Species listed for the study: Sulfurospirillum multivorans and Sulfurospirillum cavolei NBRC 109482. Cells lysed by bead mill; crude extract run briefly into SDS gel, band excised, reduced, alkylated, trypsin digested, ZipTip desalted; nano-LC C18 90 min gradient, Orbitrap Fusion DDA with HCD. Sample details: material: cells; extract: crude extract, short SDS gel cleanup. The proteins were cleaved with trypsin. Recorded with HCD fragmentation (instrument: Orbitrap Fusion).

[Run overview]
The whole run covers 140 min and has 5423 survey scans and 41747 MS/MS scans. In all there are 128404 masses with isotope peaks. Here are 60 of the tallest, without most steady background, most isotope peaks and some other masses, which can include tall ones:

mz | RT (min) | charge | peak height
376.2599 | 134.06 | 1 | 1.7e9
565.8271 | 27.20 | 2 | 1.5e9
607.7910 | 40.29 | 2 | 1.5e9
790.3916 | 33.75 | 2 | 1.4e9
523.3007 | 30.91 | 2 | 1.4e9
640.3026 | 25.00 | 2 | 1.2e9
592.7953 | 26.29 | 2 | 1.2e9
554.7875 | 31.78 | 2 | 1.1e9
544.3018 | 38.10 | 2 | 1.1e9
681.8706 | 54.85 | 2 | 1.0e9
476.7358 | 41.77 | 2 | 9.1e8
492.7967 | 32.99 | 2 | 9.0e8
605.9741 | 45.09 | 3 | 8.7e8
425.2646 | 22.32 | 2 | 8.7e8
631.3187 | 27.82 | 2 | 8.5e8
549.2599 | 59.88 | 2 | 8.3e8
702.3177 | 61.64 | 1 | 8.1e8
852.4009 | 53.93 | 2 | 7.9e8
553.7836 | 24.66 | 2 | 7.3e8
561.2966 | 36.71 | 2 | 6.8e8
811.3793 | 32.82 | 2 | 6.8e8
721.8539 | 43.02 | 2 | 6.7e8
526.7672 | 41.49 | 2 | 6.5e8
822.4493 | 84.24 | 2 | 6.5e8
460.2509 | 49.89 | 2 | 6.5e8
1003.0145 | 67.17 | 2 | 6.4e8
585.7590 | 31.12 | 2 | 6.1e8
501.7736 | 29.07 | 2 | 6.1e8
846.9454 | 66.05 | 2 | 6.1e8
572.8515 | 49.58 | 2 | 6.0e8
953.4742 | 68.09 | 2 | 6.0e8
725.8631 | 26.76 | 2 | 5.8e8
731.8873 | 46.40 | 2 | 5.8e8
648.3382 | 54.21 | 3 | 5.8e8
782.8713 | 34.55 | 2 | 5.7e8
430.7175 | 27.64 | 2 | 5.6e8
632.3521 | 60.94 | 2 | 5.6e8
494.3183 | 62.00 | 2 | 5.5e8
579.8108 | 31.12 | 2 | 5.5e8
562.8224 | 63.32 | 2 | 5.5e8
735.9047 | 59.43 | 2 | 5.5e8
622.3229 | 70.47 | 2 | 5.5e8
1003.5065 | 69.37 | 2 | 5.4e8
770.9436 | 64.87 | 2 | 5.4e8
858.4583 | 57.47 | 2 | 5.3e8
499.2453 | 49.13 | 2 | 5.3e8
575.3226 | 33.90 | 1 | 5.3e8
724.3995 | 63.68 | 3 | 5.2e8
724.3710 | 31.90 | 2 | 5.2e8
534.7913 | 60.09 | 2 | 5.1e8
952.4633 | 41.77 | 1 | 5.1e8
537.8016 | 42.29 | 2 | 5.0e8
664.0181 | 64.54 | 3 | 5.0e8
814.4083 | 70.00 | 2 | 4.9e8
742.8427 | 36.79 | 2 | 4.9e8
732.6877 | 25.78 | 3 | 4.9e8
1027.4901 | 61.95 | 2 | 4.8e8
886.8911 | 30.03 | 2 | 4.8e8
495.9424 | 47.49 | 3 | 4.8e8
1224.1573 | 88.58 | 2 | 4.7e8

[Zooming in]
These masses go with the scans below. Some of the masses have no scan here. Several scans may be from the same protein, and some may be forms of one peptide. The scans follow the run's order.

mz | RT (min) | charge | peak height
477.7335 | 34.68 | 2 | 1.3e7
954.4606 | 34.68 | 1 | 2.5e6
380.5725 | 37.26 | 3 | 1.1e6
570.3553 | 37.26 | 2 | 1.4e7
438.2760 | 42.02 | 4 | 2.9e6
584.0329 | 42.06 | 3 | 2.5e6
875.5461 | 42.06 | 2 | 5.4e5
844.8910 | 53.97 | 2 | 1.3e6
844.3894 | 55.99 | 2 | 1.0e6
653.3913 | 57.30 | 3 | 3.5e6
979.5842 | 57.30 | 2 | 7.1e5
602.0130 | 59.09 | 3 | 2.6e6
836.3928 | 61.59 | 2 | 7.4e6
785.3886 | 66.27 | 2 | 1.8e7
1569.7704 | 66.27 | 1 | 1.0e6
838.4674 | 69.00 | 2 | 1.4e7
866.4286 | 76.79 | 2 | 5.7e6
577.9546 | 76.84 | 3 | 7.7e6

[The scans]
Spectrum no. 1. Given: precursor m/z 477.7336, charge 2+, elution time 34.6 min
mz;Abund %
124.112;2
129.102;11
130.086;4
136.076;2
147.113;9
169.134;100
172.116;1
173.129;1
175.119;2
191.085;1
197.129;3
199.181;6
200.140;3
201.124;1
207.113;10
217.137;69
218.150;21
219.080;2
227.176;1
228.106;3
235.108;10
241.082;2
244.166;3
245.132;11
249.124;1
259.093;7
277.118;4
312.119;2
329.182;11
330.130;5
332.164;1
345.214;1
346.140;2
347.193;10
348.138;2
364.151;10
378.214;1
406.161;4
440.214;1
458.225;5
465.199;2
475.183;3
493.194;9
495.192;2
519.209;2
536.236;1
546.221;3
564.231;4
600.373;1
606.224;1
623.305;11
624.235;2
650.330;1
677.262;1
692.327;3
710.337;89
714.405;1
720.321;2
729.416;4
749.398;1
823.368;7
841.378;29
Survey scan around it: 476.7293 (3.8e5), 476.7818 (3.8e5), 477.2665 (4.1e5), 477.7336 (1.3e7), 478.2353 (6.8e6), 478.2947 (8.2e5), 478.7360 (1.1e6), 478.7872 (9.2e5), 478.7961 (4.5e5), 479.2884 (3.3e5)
Rank 1: LMSFEEAK (high)
Protein: Peptidyl-prolyl cis-trans isomerase (SMUL_2042, A0AA86APA5)
Fragment matches: [(147.11, "y1"), (218.15, "y2"), (347.19, "y3"), (623.31, "y5"), (710.34, "y6"), (841.38, "y7"), (245.13, "b2"), (332.16, "b3"), (129.10, "y1-H2O"), (130.09, "y1-NH3"), (200.14, "y2-H2O"), (201.12, "y2-NH3"), (329.18, "y3-H2O"), (458.23, "y4-H2O"), (692.33, "y6-H2O"), (823.37, "y7-H2O"), (217.14, "a2"), (191.09, "internal MS-CO"), (207.11, "internal SF-CO"), (219.08, "internal MS"), (235.11, "internal SF"), (241.08, "internal EE-H2O"), (249.12, "internal FE-CO"), (259.09, "internal EE"), (277.12, "internal FE"), (312.12, "internal EEA-H2O"), (330.13, "internal EEA"), (346.14, "internal SFE-H2O"), (364.15, "internal SFE"), (406.16, "internal FEE"), (493.19, "internal SFEE"), (495.19, "internal MSFE")]

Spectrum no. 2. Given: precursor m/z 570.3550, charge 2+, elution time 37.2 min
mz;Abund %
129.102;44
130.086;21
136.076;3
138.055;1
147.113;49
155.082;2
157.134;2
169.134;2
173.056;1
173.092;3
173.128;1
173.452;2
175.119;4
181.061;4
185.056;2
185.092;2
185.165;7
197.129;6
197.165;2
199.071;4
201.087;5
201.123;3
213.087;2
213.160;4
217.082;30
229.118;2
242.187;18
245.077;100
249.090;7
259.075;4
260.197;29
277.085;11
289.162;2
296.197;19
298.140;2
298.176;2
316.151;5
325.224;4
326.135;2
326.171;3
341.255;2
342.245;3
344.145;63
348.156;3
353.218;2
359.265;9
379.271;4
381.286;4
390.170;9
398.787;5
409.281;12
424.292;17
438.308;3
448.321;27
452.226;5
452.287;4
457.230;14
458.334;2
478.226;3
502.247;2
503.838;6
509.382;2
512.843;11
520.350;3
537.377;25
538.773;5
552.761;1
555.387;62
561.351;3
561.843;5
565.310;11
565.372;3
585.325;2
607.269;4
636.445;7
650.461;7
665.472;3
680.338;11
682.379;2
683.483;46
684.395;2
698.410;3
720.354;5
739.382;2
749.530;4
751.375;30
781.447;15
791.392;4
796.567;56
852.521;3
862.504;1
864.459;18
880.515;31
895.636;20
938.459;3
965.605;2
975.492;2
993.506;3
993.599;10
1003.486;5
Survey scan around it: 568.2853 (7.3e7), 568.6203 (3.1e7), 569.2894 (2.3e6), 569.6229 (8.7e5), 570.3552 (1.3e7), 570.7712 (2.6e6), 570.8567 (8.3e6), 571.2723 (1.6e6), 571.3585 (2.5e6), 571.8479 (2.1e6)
Rank 1: DEVLKPVVIK (high)
Protein: Peptidyl-prolyl cis-trans isomerase (SMUL_2042, A0AA86APA5)
Fragment matches: [(147.11, "y1"), (260.20, "y2"), (359.27, "y3"), (458.33, "y4"), (555.39, "y5"), (683.48, "y6"), (342.25, "y6++"), (796.57, "y7"), (398.79, "y7++"), (895.64, "y8"), (448.32, "y8++"), (512.84, "y9++"), (245.08, "b2"), (344.15, "b3"), (457.23, "b4"), (585.33, "b5"), (682.38, "b6"), (781.45, "b7"), (880.52, "b8"), (993.60, "b9"), (129.10, "y1-H2O"), (130.09, "y1-NH3"), (242.19, "y2-H2O"), (341.26, "y3-H2O"), (503.84, "y9-H2O++"), (326.14, "b3-H2O"), (862.50, "b8-H2O"), (217.08, "a2"), (316.15, "a3"), (852.52, "a8"), (965.61, "a9"), (561.35, "parent-H2O++"), (561.84, "parent-NH3++"), (169.13, "internal PV-CO"), (185.17, "internal VL-CO"), (197.13, "internal PV"), (201.12, "internal EV-CO"), (213.16, "internal VL"), (229.12, "internal EV"), (296.20, "internal PVV"), (325.22, "internal KPV"), (409.28, "internal PVVI"), (424.29, "internal KPVV"), (438.31, "internal VLKP")]
Likely co-fragmented peptide: AEFALETSDR (2+), giving y1 175.12, b2 201.09, b3 348.16, y4 478.23, y5 607.27, y6 720.35, y7 791.39, y8 938.46

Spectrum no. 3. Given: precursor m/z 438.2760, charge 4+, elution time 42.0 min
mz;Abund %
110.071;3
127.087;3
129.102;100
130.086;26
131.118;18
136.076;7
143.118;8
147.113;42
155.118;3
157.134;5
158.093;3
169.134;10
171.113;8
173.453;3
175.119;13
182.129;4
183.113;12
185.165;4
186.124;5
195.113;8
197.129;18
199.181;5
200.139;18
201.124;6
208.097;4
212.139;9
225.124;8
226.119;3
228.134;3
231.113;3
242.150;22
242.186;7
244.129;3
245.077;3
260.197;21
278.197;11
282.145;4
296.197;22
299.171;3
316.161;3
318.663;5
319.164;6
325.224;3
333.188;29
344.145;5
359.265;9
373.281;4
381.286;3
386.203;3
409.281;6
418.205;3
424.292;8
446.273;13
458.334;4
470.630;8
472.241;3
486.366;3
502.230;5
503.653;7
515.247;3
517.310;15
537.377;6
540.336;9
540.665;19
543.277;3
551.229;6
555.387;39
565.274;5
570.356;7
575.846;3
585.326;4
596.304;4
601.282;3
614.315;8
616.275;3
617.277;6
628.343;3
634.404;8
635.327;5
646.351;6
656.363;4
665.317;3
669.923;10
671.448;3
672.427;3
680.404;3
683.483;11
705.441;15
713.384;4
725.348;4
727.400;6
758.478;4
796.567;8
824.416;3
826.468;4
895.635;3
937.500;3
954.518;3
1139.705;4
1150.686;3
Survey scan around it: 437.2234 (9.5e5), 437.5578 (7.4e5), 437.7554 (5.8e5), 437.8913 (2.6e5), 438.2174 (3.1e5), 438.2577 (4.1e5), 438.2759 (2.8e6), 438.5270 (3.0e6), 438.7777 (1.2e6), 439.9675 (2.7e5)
Against scan 2, the neutral mass is about 610.38 Da heavier. Recurring here: that scan's y1, y2, y3, y4, y5, y6, y7 and y8. Shifted by that mass: that scan's b3 to 954.52 (b9 here).
Rank 1: IQVAAKDEVLKPVVIK (high)
Protein: Peptidyl-prolyl cis-trans isomerase (SMUL_2042, A0AA86APA5)
Fragment matches: [(147.11, "y1"), (260.20, "y2"), (359.27, "y3"), (458.33, "y4"), (555.39, "y5"), (278.20, "y5++"), (683.48, "y6"), (796.57, "y7"), (895.64, "y8"), (1139.71, "y10"), (570.36, "y10++"), (634.40, "y11++"), (669.92, "y12++"), (705.44, "y13++"), (470.63, "y13+++"), (503.65, "y14+++"), (242.15, "b2"), (954.52, "b9"), (129.10, "y1-H2O"), (130.09, "y1-NH3"), (242.19, "y2-H2O"), (225.12, "b2-NH3"), (937.50, "b9-NH3"), (296.20, "internal PVV"), (299.17, "internal QVA"), (325.22, "internal KPV"), (344.15, "internal DEV"), (386.20, "internal AAKD"), (409.28, "internal PVVI"), (424.29, "internal KPVV"), (472.24, "internal KDEV")]
Likely co-fragmented peptide: C(cam)DKFIEALGTR (3+), giving y1 175.12, y3 333.19, y4 446.27, y5 517.31, b4 551.23, y6 646.35

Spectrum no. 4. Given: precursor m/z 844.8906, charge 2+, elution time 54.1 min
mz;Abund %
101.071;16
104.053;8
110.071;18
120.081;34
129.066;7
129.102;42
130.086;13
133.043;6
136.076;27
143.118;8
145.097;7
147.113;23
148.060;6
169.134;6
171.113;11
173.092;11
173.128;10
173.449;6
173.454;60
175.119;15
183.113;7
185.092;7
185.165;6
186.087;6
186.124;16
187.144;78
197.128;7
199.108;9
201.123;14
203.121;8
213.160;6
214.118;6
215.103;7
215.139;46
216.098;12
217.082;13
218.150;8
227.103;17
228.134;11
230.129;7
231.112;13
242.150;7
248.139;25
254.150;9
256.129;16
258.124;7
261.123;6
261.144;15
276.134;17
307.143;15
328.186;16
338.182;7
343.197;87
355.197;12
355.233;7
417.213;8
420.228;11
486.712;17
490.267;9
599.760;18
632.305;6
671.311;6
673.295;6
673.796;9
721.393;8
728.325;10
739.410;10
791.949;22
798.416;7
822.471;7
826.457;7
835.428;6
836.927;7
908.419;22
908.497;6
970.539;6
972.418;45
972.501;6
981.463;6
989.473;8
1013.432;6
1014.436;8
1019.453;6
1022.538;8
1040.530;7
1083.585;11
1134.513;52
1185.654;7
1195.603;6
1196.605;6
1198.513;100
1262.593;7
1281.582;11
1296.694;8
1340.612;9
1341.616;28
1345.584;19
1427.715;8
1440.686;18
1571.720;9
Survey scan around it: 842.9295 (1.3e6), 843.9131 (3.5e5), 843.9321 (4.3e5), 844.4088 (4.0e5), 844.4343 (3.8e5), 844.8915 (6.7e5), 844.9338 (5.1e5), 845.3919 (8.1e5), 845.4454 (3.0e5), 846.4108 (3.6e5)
Rank 1: TIQFPEPM(ox)SYEMAK as its M+1 isotope (fairly high); alternatively TIQFPEPMSYEM(ox)AK as its M+1 isotope (very low)
Same sequence; the site is what is uncertain.
Protein: Peptidyl-prolyl cis-trans isomerase (SMUL_2042, A0AA86APA5)
Fragment matches, assuming the first: [(147.11, "y1"), (218.15, "y2"), (728.33, "y6"), (972.42, "y8"), (486.71, "y8++"), (1198.51, "y10"), (599.76, "y10++"), (1345.58, "y11"), (673.30, "y11++"), (215.14, "b2"), (343.20, "b3"), (490.27, "b4"), (129.10, "y1-H2O"), (130.09, "y1-NH3"), (201.12, "y2-NH3"), (908.42, "y8-CH4SO"), (1134.51, "y10-CH4SO"), (1281.58, "y11-CH4SO"), (197.13, "b2-H2O"), (187.14, "a2"), (101.07, "immonium Q"), (104.05, "immonium M"), (120.08, "immonium F"), (136.08, "immonium Y"), (673.80, "y11++ iso1")]

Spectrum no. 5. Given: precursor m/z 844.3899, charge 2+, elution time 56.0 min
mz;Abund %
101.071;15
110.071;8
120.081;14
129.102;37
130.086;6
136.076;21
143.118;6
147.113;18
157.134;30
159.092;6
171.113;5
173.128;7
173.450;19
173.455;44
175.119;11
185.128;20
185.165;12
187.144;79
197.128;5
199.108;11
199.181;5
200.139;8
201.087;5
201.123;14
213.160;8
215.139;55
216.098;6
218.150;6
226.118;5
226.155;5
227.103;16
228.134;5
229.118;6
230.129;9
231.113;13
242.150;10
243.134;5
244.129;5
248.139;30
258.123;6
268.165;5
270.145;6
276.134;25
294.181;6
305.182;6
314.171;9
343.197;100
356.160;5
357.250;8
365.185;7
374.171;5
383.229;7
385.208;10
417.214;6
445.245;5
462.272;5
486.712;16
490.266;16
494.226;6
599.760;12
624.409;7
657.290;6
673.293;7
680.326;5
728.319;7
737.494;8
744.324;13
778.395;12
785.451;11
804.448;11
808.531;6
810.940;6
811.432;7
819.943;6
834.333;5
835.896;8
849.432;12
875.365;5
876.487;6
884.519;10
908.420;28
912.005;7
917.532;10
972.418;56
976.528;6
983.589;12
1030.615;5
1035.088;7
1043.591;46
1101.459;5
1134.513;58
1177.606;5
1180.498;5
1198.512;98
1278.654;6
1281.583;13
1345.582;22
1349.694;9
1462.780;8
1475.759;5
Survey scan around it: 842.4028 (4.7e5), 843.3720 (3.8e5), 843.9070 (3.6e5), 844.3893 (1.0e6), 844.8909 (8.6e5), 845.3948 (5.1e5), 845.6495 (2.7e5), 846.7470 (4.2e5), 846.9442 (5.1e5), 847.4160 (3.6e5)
Rank 1: TIQFPEPMSYEM(ox)AK (high)
Protein: Peptidyl-prolyl cis-trans isomerase (SMUL_2042, A0AA86APA5)
Fragment matches: [(147.11, "y1"), (218.15, "y2"), (365.19, "y3"), (494.23, "y4"), (657.29, "y5"), (744.32, "y6"), (875.37, "y7"), (972.42, "y8"), (486.71, "y8++"), (1101.46, "y9"), (1198.51, "y10"), (599.76, "y10++"), (1345.58, "y11"), (673.29, "y11++"), (215.14, "b2"), (343.20, "b3"), (490.27, "b4"), (129.10, "y1-H2O"), (130.09, "y1-NH3"), (200.14, "y2-H2O"), (201.12, "y2-NH3"), (680.33, "y6-CH4SO"), (908.42, "y8-CH4SO"), (1134.51, "y10-CH4SO"), (1180.50, "y10-H2O"), (1281.58, "y11-CH4SO"), (728.32, "y12-H2O++"), (197.13, "b2-H2O"), (187.14, "a2"), (462.27, "a4"), (199.11, "internal PE-CO"), (227.10, "internal PE"), (242.15, "internal IQ"), (248.14, "internal QF-CO"), (276.13, "internal QF"), (356.16, "internal FPE-H2O"), (374.17, "internal FPE"), (101.07, "immonium Q"), (120.08, "immonium F"), (136.08, "immonium Y")]

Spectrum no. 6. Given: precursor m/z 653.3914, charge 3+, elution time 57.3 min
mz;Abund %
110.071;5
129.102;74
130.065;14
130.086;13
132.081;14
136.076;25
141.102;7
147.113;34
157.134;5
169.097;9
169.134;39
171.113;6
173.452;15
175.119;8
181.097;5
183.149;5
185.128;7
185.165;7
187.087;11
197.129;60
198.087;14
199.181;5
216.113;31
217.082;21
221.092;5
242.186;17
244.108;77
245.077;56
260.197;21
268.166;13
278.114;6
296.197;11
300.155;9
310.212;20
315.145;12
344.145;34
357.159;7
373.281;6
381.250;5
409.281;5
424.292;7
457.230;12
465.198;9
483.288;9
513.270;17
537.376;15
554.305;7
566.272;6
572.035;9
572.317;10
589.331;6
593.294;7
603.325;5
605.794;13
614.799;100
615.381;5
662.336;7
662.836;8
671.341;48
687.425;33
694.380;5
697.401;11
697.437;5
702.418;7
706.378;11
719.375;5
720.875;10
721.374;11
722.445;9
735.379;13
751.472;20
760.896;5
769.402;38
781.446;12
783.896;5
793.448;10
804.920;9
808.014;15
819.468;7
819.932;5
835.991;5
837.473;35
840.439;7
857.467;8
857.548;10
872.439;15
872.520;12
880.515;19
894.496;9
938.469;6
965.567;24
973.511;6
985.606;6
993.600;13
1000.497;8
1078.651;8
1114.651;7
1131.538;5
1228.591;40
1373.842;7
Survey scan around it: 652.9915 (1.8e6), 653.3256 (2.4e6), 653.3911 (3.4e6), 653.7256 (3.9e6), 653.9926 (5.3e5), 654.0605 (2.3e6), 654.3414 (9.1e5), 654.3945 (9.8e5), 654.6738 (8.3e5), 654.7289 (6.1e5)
Compared with scan 2, this peptide measures about 818.46 Da heavier. Shared peaks include that scan's b2, b3, b4, b7, b8, b9, y1 and y2. Moved by the same mass, divided by the ion's charge: scan 2's y5 to 1373.84 (y12 here), y6++ to 751.47 (y13++ here), y7++ to 808.01 (y14++ here), y8++ to 857.55 (y15++ here).
Rank 1: DEVLKPVVIKDSYVIIK (high)
Protein: Peptidyl-prolyl cis-trans isomerase (SMUL_2042, A0AA86APA5)
Fragment matches: [(147.11, "y1"), (260.20, "y2"), (373.28, "y3"), (722.45, "y6"), (837.47, "y7"), (965.57, "y8"), (483.29, "y8++"), (1078.65, "y9"), (1373.84, "y12"), (687.43, "y12++"), (751.47, "y13++"), (808.01, "y14++"), (857.55, "y15++"), (572.04, "y15+++"), (245.08, "b2"), (344.15, "b3"), (457.23, "b4"), (781.45, "b7"), (880.52, "b8"), (993.60, "b9"), (793.45, "b14++"), (129.10, "y1-H2O"), (130.09, "y1-NH3"), (242.19, "y2-H2O"), (819.47, "y7-H2O"), (217.08, "a2"), (296.20, "internal PVV"), (409.28, "internal PVVI"), (424.29, "internal KPVV"), (465.20, "internal DSYV"), (537.38, "internal PVVIK"), (136.08, "immonium Y")]

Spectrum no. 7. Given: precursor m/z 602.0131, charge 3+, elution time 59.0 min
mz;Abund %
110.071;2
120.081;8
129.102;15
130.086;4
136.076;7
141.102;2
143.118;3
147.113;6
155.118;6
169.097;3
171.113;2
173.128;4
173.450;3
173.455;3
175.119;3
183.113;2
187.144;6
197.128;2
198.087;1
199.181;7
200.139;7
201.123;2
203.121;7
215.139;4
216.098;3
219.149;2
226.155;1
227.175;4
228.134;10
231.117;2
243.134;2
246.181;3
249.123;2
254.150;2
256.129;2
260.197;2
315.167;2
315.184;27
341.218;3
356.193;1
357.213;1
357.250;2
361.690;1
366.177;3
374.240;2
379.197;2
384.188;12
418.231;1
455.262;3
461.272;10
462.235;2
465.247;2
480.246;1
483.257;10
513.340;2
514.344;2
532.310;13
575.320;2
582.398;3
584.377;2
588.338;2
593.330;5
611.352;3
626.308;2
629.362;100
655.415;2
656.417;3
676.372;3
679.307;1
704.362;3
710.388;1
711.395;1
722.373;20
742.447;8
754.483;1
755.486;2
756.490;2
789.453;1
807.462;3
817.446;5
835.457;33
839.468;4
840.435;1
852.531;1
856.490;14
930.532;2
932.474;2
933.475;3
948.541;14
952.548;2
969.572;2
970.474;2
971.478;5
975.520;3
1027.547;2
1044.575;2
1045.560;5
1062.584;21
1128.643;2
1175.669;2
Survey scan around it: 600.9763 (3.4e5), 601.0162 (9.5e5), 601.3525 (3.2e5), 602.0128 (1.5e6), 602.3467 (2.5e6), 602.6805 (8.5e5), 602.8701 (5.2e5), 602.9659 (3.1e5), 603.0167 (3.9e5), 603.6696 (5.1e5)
Rank 1: KSYTLELLNLPASQVK (high)
Protein: Peptidyl-prolyl cis-trans isomerase (SMUL_2042, A0AA86APA5)
Fragment matches: [(147.11, "y1"), (246.18, "y2"), (374.24, "y3"), (461.27, "y4"), (532.31, "y5"), (629.36, "y6"), (315.18, "y6++"), (742.45, "y7"), (856.49, "y8"), (969.57, "y9"), (379.20, "b3"), (480.25, "b4"), (593.33, "b5"), (722.37, "b6"), (361.69, "b6++"), (835.46, "b7"), (418.23, "b7++"), (948.54, "b8"), (1062.58, "b9"), (1175.67, "b10"), (588.34, "b10++"), (129.10, "y1-H2O"), (130.09, "y1-NH3"), (357.21, "y3-NH3"), (611.35, "y6-H2O"), (839.47, "y8-NH3"), (952.55, "y9-NH3"), (462.24, "b4-H2O"), (575.32, "b5-H2O"), (704.36, "b6-H2O"), (817.45, "b7-H2O"), (930.53, "b8-H2O"), (1044.58, "b9-H2O"), (1045.56, "b9-NH3"), (807.46, "a7"), (141.10, "internal PA-CO"), (169.10, "internal PA"), (187.14, "internal TL-CO"), (197.13, "internal TL-H2O"), (198.09, "internal SQ-H2O"), (199.18, "internal LL-CO"), (200.14, "internal LN-CO"), (215.14, "internal TL"), (216.10, "internal SQ"), (227.18, "internal LL"), (228.13, "internal LN"), (243.13, "internal LE"), (256.13, "internal PAS"), (315.17, "internal SQV"), (341.22, "internal LLN"), (384.19, "internal PASQ"), (483.26, "internal PASQV"), (136.08, "immonium Y")]

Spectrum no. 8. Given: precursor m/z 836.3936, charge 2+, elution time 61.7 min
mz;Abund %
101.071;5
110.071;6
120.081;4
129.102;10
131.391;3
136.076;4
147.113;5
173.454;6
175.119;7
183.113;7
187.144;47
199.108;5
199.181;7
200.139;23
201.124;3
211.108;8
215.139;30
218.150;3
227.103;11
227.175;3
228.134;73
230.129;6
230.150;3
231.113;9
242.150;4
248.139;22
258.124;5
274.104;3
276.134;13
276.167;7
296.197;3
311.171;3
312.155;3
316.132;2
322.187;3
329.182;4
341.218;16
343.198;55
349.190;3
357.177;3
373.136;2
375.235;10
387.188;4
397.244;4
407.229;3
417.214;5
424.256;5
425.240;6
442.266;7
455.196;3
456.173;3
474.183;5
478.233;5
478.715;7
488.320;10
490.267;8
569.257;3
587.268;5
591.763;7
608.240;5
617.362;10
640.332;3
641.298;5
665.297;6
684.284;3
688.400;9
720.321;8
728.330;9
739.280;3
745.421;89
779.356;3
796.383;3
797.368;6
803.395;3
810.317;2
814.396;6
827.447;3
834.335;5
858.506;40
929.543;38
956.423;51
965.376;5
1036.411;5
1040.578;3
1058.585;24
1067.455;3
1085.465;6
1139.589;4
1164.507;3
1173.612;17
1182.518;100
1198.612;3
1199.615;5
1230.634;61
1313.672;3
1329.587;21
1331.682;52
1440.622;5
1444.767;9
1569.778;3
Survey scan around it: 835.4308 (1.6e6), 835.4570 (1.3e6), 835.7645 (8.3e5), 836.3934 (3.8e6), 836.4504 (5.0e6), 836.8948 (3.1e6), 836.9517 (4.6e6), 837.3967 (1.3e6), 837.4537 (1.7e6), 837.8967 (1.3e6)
Relative to scan 5, the neutral mass is about 15.99 Da lighter. Shared peaks include that scan's b2, b3, b4, y1 and y2. Moved by the same mass: scan 5's y3 to 349.19, y4 to 478.23, y5 to 641.30, y6 to 728.33, y8 to 956.42.
Rank 1: TIQFPEPMSYEMAK (high)
Protein: Peptidyl-prolyl cis-trans isomerase (SMUL_2042, A0AA86APA5)
Fragment matches: [(147.11, "y1"), (218.15, "y2"), (349.19, "y3"), (478.23, "y4"), (641.30, "y5"), (728.33, "y6"), (956.42, "y8"), (478.72, "y8++"), (1085.47, "y9"), (1182.52, "y10"), (591.76, "y10++"), (1329.59, "y11"), (665.30, "y11++"), (215.14, "b2"), (343.20, "b3"), (490.27, "b4"), (129.10, "y1-H2O"), (200.14, "y2-H2O"), (201.12, "y2-NH3"), (1067.46, "y9-H2O"), (1164.51, "y10-H2O"), (1440.62, "y12-NH3"), (720.32, "y12-H2O++"), (796.38, "b7-NH3"), (187.14, "a2"), (316.13, "internal PMS"), (455.20, "internal PEPM"), (608.24, "internal PMSYE"), (739.28, "internal PMSYEM"), (101.07, "immonium Q"), (120.08, "immonium F"), (136.08, "immonium Y")]
Likely co-fragmented peptide: LNLTGDEAIGAEIVTR (2+), giving y1 175.12, b2 228.13, y2 276.17, b3 341.22, y3 375.24, b4 442.27, y4 488.32, y5 617.36, y6 688.40, y7 745.42, b8 814.40, y8 858.51, y9 929.54, y10 1058.59, y11 1173.61, y12 1230.63, y13 1331.68, y14 1444.77

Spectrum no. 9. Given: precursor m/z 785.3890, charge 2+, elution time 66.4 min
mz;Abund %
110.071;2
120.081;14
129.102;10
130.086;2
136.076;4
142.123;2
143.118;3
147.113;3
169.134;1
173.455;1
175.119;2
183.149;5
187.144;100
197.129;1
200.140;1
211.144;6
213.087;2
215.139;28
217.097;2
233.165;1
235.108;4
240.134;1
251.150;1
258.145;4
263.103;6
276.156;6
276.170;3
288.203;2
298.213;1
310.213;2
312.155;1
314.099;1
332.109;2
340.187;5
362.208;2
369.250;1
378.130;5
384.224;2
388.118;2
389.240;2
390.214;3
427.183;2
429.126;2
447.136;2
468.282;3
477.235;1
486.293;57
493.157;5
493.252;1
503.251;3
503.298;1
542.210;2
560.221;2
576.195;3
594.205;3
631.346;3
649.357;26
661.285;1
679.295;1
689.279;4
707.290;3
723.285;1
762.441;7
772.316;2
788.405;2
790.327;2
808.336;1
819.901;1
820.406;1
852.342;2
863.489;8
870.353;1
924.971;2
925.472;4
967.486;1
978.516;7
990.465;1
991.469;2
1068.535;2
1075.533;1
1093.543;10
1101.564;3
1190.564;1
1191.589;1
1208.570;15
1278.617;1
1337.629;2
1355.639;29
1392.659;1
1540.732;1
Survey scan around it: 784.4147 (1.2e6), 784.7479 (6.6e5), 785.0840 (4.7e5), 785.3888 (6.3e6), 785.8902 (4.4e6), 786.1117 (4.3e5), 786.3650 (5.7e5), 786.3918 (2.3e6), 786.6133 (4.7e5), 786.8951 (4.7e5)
Rank 1: TIFDDDTIYPLEK (high)
Protein: Peptidyl-prolyl cis-trans isomerase (SMUL_2042, A0AA86APA5)
Fragment matches: [(147.11, "y1"), (276.16, "y2"), (389.24, "y3"), (486.29, "y4"), (649.36, "y5"), (762.44, "y6"), (863.49, "y7"), (978.52, "y8"), (1093.54, "y9"), (1208.57, "y10"), (1355.64, "y11"), (215.14, "b2"), (362.21, "b3"), (477.24, "b4"), (707.29, "b6"), (808.34, "b7"), (129.10, "y1-H2O"), (130.09, "y1-NH3"), (258.15, "y2-H2O"), (468.28, "y4-H2O"), (631.35, "y5-H2O"), (1075.53, "y9-H2O"), (1190.56, "y10-H2O"), (1337.63, "y11-H2O"), (197.13, "b2-H2O"), (689.28, "b6-H2O"), (790.33, "b7-H2O"), (187.14, "a2"), (679.30, "a6"), (183.15, "internal PL-CO"), (211.14, "internal PL"), (235.11, "internal FD-CO"), (263.10, "internal FD"), (314.10, "internal DDT-H2O"), (332.11, "internal DDT"), (340.19, "internal PLE"), (378.13, "internal FDD"), (447.14, "internal DDDT"), (493.16, "internal FDDD"), (503.25, "internal YPLE"), (120.08, "immonium F"), (136.08, "immonium Y")]

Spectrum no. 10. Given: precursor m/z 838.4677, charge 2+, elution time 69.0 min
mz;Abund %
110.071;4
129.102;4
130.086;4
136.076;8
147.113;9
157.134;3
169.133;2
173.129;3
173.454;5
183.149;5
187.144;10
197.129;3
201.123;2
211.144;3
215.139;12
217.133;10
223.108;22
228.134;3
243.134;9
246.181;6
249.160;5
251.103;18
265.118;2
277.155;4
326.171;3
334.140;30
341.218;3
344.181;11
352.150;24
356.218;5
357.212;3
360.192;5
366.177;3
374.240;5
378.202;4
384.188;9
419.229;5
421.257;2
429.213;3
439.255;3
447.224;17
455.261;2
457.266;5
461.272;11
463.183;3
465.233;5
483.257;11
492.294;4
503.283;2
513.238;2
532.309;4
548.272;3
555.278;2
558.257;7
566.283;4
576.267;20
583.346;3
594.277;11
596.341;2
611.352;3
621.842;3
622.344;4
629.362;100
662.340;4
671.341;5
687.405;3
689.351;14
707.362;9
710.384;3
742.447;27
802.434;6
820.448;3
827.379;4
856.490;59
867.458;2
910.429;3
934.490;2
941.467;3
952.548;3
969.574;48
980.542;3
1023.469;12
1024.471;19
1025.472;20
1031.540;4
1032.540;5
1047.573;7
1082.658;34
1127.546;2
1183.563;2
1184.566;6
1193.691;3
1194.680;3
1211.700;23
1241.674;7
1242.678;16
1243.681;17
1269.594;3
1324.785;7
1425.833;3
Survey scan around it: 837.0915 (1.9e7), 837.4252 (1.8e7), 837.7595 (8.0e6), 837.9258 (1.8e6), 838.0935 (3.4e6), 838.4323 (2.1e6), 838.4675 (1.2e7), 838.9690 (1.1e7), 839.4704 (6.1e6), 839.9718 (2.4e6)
Compared with scan 7, this peptide measures about 128.10 Da lighter. Recurring here: scan 7's y2, y3, y4, y5, y6, y7, y8 and y9. Moved by the same mass: scan 7's b3 to 251.10 (b2 here), b4 to 352.15 (b3 here), b5 to 465.23 (b4 here), b6 to 594.28 (b5 here), b7 to 707.36 (b6 here).
Rank 1: SYTLELLNLPASQVK (high)
Protein: Peptidyl-prolyl cis-trans isomerase (SMUL_2042, A0AA86APA5)
Fragment matches: [(147.11, "y1"), (246.18, "y2"), (374.24, "y3"), (461.27, "y4"), (532.31, "y5"), (629.36, "y6"), (742.45, "y7"), (856.49, "y8"), (969.57, "y9"), (1082.66, "y10"), (1211.70, "y11"), (1324.79, "y12"), (1425.83, "y13"), (251.10, "b2"), (352.15, "b3"), (465.23, "b4"), (594.28, "b5"), (707.36, "b6"), (820.45, "b7"), (934.49, "b8"), (1047.57, "b9"), (129.10, "y1-H2O"), (130.09, "y1-NH3"), (357.21, "y3-NH3"), (611.35, "y6-H2O"), (952.55, "y9-NH3"), (1193.69, "y11-H2O"), (1194.68, "y11-NH3"), (334.14, "b3-H2O"), (447.22, "b4-H2O"), (576.27, "b5-H2O"), (689.35, "b6-H2O"), (802.43, "b7-H2O"), (223.11, "a2"), (566.28, "a5"), (183.15, "internal LP-CO"), (187.14, "internal TL-CO"), (197.13, "internal TL-H2O"), (211.14, "internal LP"), (215.14, "internal TL"), (228.13, "internal LN"), (243.13, "internal LE"), (265.12, "internal YT"), (326.17, "internal TLE-H2O"), (341.22, "internal LLN"), (344.18, "internal TLE"), (356.22, "internal LEL"), (360.19, "internal YTL-H2O"), (378.20, "internal YTL"), (384.19, "internal PASQ"), (457.27, "internal TLEL"), (483.26, "internal PASQV"), (136.08, "immonium Y")]

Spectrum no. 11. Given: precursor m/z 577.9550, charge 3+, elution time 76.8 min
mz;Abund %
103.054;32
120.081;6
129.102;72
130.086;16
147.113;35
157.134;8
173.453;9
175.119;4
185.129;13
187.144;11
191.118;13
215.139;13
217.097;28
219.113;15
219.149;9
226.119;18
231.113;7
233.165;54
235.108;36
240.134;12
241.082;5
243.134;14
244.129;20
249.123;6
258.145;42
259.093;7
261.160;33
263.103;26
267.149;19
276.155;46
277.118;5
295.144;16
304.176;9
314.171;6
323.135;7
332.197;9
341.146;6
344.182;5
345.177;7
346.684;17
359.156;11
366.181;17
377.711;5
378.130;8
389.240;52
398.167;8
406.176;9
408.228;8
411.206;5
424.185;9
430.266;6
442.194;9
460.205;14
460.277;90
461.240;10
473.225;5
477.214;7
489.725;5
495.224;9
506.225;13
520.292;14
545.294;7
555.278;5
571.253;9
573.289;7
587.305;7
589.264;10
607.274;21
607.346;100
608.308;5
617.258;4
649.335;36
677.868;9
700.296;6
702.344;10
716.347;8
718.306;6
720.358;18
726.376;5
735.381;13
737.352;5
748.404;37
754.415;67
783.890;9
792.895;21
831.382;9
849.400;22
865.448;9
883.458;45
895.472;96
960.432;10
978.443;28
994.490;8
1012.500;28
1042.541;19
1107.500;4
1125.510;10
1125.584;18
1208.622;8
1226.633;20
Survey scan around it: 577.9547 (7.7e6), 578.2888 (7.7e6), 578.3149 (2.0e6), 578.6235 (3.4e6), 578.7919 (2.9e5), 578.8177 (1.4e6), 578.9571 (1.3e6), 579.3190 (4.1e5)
Rank 1: FDDKTLEEFFALEK (high)
Protein: Peptidyl-prolyl cis-trans isomerase (SMUL_2042, A0AA86APA5)
Fragment matches: [(147.11, "y1"), (276.16, "y2"), (389.24, "y3"), (460.28, "y4"), (607.35, "y5"), (304.18, "y5++"), (754.42, "y6"), (377.71, "y6++"), (883.46, "y7"), (1012.50, "y8"), (1125.58, "y9"), (1226.63, "y10"), (677.87, "y11++"), (735.38, "y12++"), (792.90, "y13++"), (263.10, "b2"), (378.13, "b3"), (506.23, "b4"), (607.27, "b5"), (720.36, "b6"), (849.40, "b7"), (978.44, "b8"), (489.73, "b8++"), (1125.51, "b9"), (129.10, "y1-H2O"), (130.09, "y1-NH3"), (258.15, "y2-H2O"), (865.45, "y7-H2O"), (994.49, "y8-H2O"), (1208.62, "y10-H2O"), (726.38, "y12-H2O++"), (783.89, "y13-H2O++"), (589.26, "b5-H2O"), (702.34, "b6-H2O"), (831.38, "b7-H2O"), (960.43, "b8-H2O"), (1107.50, "b9-H2O"), (235.11, "a2"), (157.13, "internal AL-CO"), (185.13, "internal AL"), (187.14, "internal TL-CO"), (191.12, "internal FA-CO"), (215.14, "internal TL"), (219.11, "internal FA"), (241.08, "internal EE-H2O"), (243.13, "internal LE"), (244.13, "internal DK"), (249.12, "internal EF-CO"), (259.09, "internal EE"), (267.15, "internal FF-CO"), (277.12, "internal EF"), (295.14, "internal FF"), (314.17, "internal ALE"), (332.20, "internal FAL"), (344.18, "internal TLE"), (345.18, "internal DKT"), (359.16, "internal DDK"), (366.18, "internal FFA"), (406.18, "internal EFF-H2O"), (424.19, "internal EFF"), (460.21, "internal DDKT"), (461.24, "internal FALE"), (473.23, "internal TLEE"), (495.22, "internal EFFA"), (120.08, "immonium F")]
Likely co-fragmented peptide: IFFVEMLTR (2+), giving y1 175.12, b2 261.16, b3 408.23, y4 520.29, y5 649.34, y6 748.40, y7 895.47, y8 1042.54

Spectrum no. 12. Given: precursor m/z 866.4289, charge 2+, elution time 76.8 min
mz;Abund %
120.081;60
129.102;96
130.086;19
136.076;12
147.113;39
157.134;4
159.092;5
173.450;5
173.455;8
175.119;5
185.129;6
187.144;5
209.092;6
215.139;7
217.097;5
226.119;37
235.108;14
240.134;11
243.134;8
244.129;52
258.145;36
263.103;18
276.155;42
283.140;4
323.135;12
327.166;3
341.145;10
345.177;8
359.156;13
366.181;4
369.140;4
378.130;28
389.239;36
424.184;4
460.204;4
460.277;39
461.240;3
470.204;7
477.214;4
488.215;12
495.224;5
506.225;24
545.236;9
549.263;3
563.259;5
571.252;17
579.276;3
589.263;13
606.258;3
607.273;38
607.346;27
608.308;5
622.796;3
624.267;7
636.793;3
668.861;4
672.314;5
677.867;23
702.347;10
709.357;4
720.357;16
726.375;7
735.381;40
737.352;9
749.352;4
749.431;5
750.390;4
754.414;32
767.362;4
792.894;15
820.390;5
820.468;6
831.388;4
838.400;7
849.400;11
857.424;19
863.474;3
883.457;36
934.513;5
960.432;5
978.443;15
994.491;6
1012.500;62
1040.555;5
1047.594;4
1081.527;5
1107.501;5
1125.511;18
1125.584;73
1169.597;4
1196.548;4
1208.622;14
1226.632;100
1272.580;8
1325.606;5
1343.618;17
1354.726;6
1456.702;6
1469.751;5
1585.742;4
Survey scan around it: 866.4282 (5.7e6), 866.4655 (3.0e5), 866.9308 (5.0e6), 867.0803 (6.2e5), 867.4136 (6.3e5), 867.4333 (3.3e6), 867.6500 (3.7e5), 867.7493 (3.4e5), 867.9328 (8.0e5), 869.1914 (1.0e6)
The same neutral mass as scan 11, at another charge and at about the same time. Recurring here: scan 11's y6, y7, y8, y9, y10, y11++, y12++ and y13++.
Rank 1: FDDKTLEEFFALEK (high)
Protein: Peptidyl-prolyl cis-trans isomerase (SMUL_2042, A0AA86APA5)
Fragment matches: [(147.11, "y1"), (276.16, "y2"), (389.24, "y3"), (460.28, "y4"), (607.35, "y5"), (754.41, "y6"), (883.46, "y7"), (1012.50, "y8"), (1125.58, "y9"), (1226.63, "y10"), (1354.73, "y11"), (677.87, "y11++"), (1469.75, "y12"), (735.38, "y12++"), (792.89, "y13++"), (263.10, "b2"), (378.13, "b3"), (506.23, "b4"), (607.27, "b5"), (720.36, "b6"), (849.40, "b7"), (978.44, "b8"), (1125.51, "b9"), (563.26, "b9++"), (1272.58, "b10"), (636.79, "b10++"), (1343.62, "b11"), (672.31, "b11++"), (1456.70, "b12"), (1585.74, "b13"), (129.10, "y1-H2O"), (130.09, "y1-NH3"), (258.15, "y2-H2O"), (994.49, "y8-H2O"), (1208.62, "y10-H2O"), (668.86, "y11-H2O++"), (726.38, "y12-H2O++"), (488.22, "b4-H2O"), (589.26, "b5-H2O"), (702.35, "b6-H2O"), (831.39, "b7-H2O"), (960.43, "b8-H2O"), (1107.50, "b9-H2O"), (1325.61, "b11-H2O"), (235.11, "a2"), (579.28, "a5"), (857.42, "parent-H2O++"), (157.13, "internal AL-CO"), (185.13, "internal AL"), (187.14, "internal TL-CO"), (215.14, "internal TL"), (243.13, "internal LE"), (244.13, "internal DK"), (327.17, "internal DKT-H2O"), (345.18, "internal DKT"), (359.16, "internal DDK"), (366.18, "internal FFA"), (424.18, "internal EFF"), (460.20, "internal DDKT"), (461.24, "internal FALE"), (495.22, "internal EFFA"), (120.08, "immonium F")]

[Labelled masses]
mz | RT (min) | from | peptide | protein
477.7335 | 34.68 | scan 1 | LMSFEEAK | Peptidyl-prolyl cis-trans isomerase (A0AA86APA5)
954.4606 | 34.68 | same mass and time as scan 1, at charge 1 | LMSFEEAK | Peptidyl-prolyl cis-trans isomerase (A0AA86APA5)
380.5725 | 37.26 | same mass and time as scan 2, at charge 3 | DEVLKPVVIK | Peptidyl-prolyl cis-trans isomerase (A0AA86APA5)
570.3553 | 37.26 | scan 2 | DEVLKPVVIK | Peptidyl-prolyl cis-trans isomerase (A0AA86APA5)
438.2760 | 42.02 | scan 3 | IQVAAKDEVLKPVVIK | Peptidyl-prolyl cis-trans isomerase (A0AA86APA5)
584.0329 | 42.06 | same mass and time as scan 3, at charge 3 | IQVAAKDEVLKPVVIK | Peptidyl-prolyl cis-trans isomerase (A0AA86APA5)
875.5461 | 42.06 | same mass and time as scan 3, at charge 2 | IQVAAKDEVLKPVVIK | Peptidyl-prolyl cis-trans isomerase (A0AA86APA5)
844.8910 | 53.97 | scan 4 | TIQFPEPM(ox)SYEMAK as its M+1 isotope (site uncertain) | Peptidyl-prolyl cis-trans isomerase (A0AA86APA5)
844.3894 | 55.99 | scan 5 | TIQFPEPMSYEM(ox)AK | Peptidyl-prolyl cis-trans isomerase (A0AA86APA5)
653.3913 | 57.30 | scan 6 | DEVLKPVVIKDSYVIIK | Peptidyl-prolyl cis-trans isomerase (A0AA86APA5)
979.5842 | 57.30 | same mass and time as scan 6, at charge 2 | DEVLKPVVIKDSYVIIK | Peptidyl-prolyl cis-trans isomerase (A0AA86APA5)
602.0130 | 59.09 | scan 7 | KSYTLELLNLPASQVK | Peptidyl-prolyl cis-trans isomerase (A0AA86APA5)
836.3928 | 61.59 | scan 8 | TIQFPEPMSYEMAK | Peptidyl-prolyl cis-trans isomerase (A0AA86APA5)
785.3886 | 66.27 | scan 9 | TIFDDDTIYPLEK | Peptidyl-prolyl cis-trans isomerase (A0AA86APA5)
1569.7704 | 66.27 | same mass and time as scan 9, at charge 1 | TIFDDDTIYPLEK | Peptidyl-prolyl cis-trans isomerase (A0AA86APA5)
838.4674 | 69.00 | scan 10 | SYTLELLNLPASQVK | Peptidyl-prolyl cis-trans isomerase (A0AA86APA5)
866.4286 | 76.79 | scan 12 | FDDKTLEEFFALEK | Peptidyl-prolyl cis-trans isomerase (A0AA86APA5)
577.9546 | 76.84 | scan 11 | FDDKTLEEFFALEK | Peptidyl-prolyl cis-trans isomerase (A0AA86APA5)

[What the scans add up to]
- Scans 1, 2, 3, 4, 5, 6, 7, 8, 9, 10, 11 and 12: 9 peptides of Peptidyl-prolyl cis-trans isomerase (SMUL_2042, A0AA86APA5). These scans cover residues 220-249, 259-266, 301-336 and 339-352 of its 482 residues.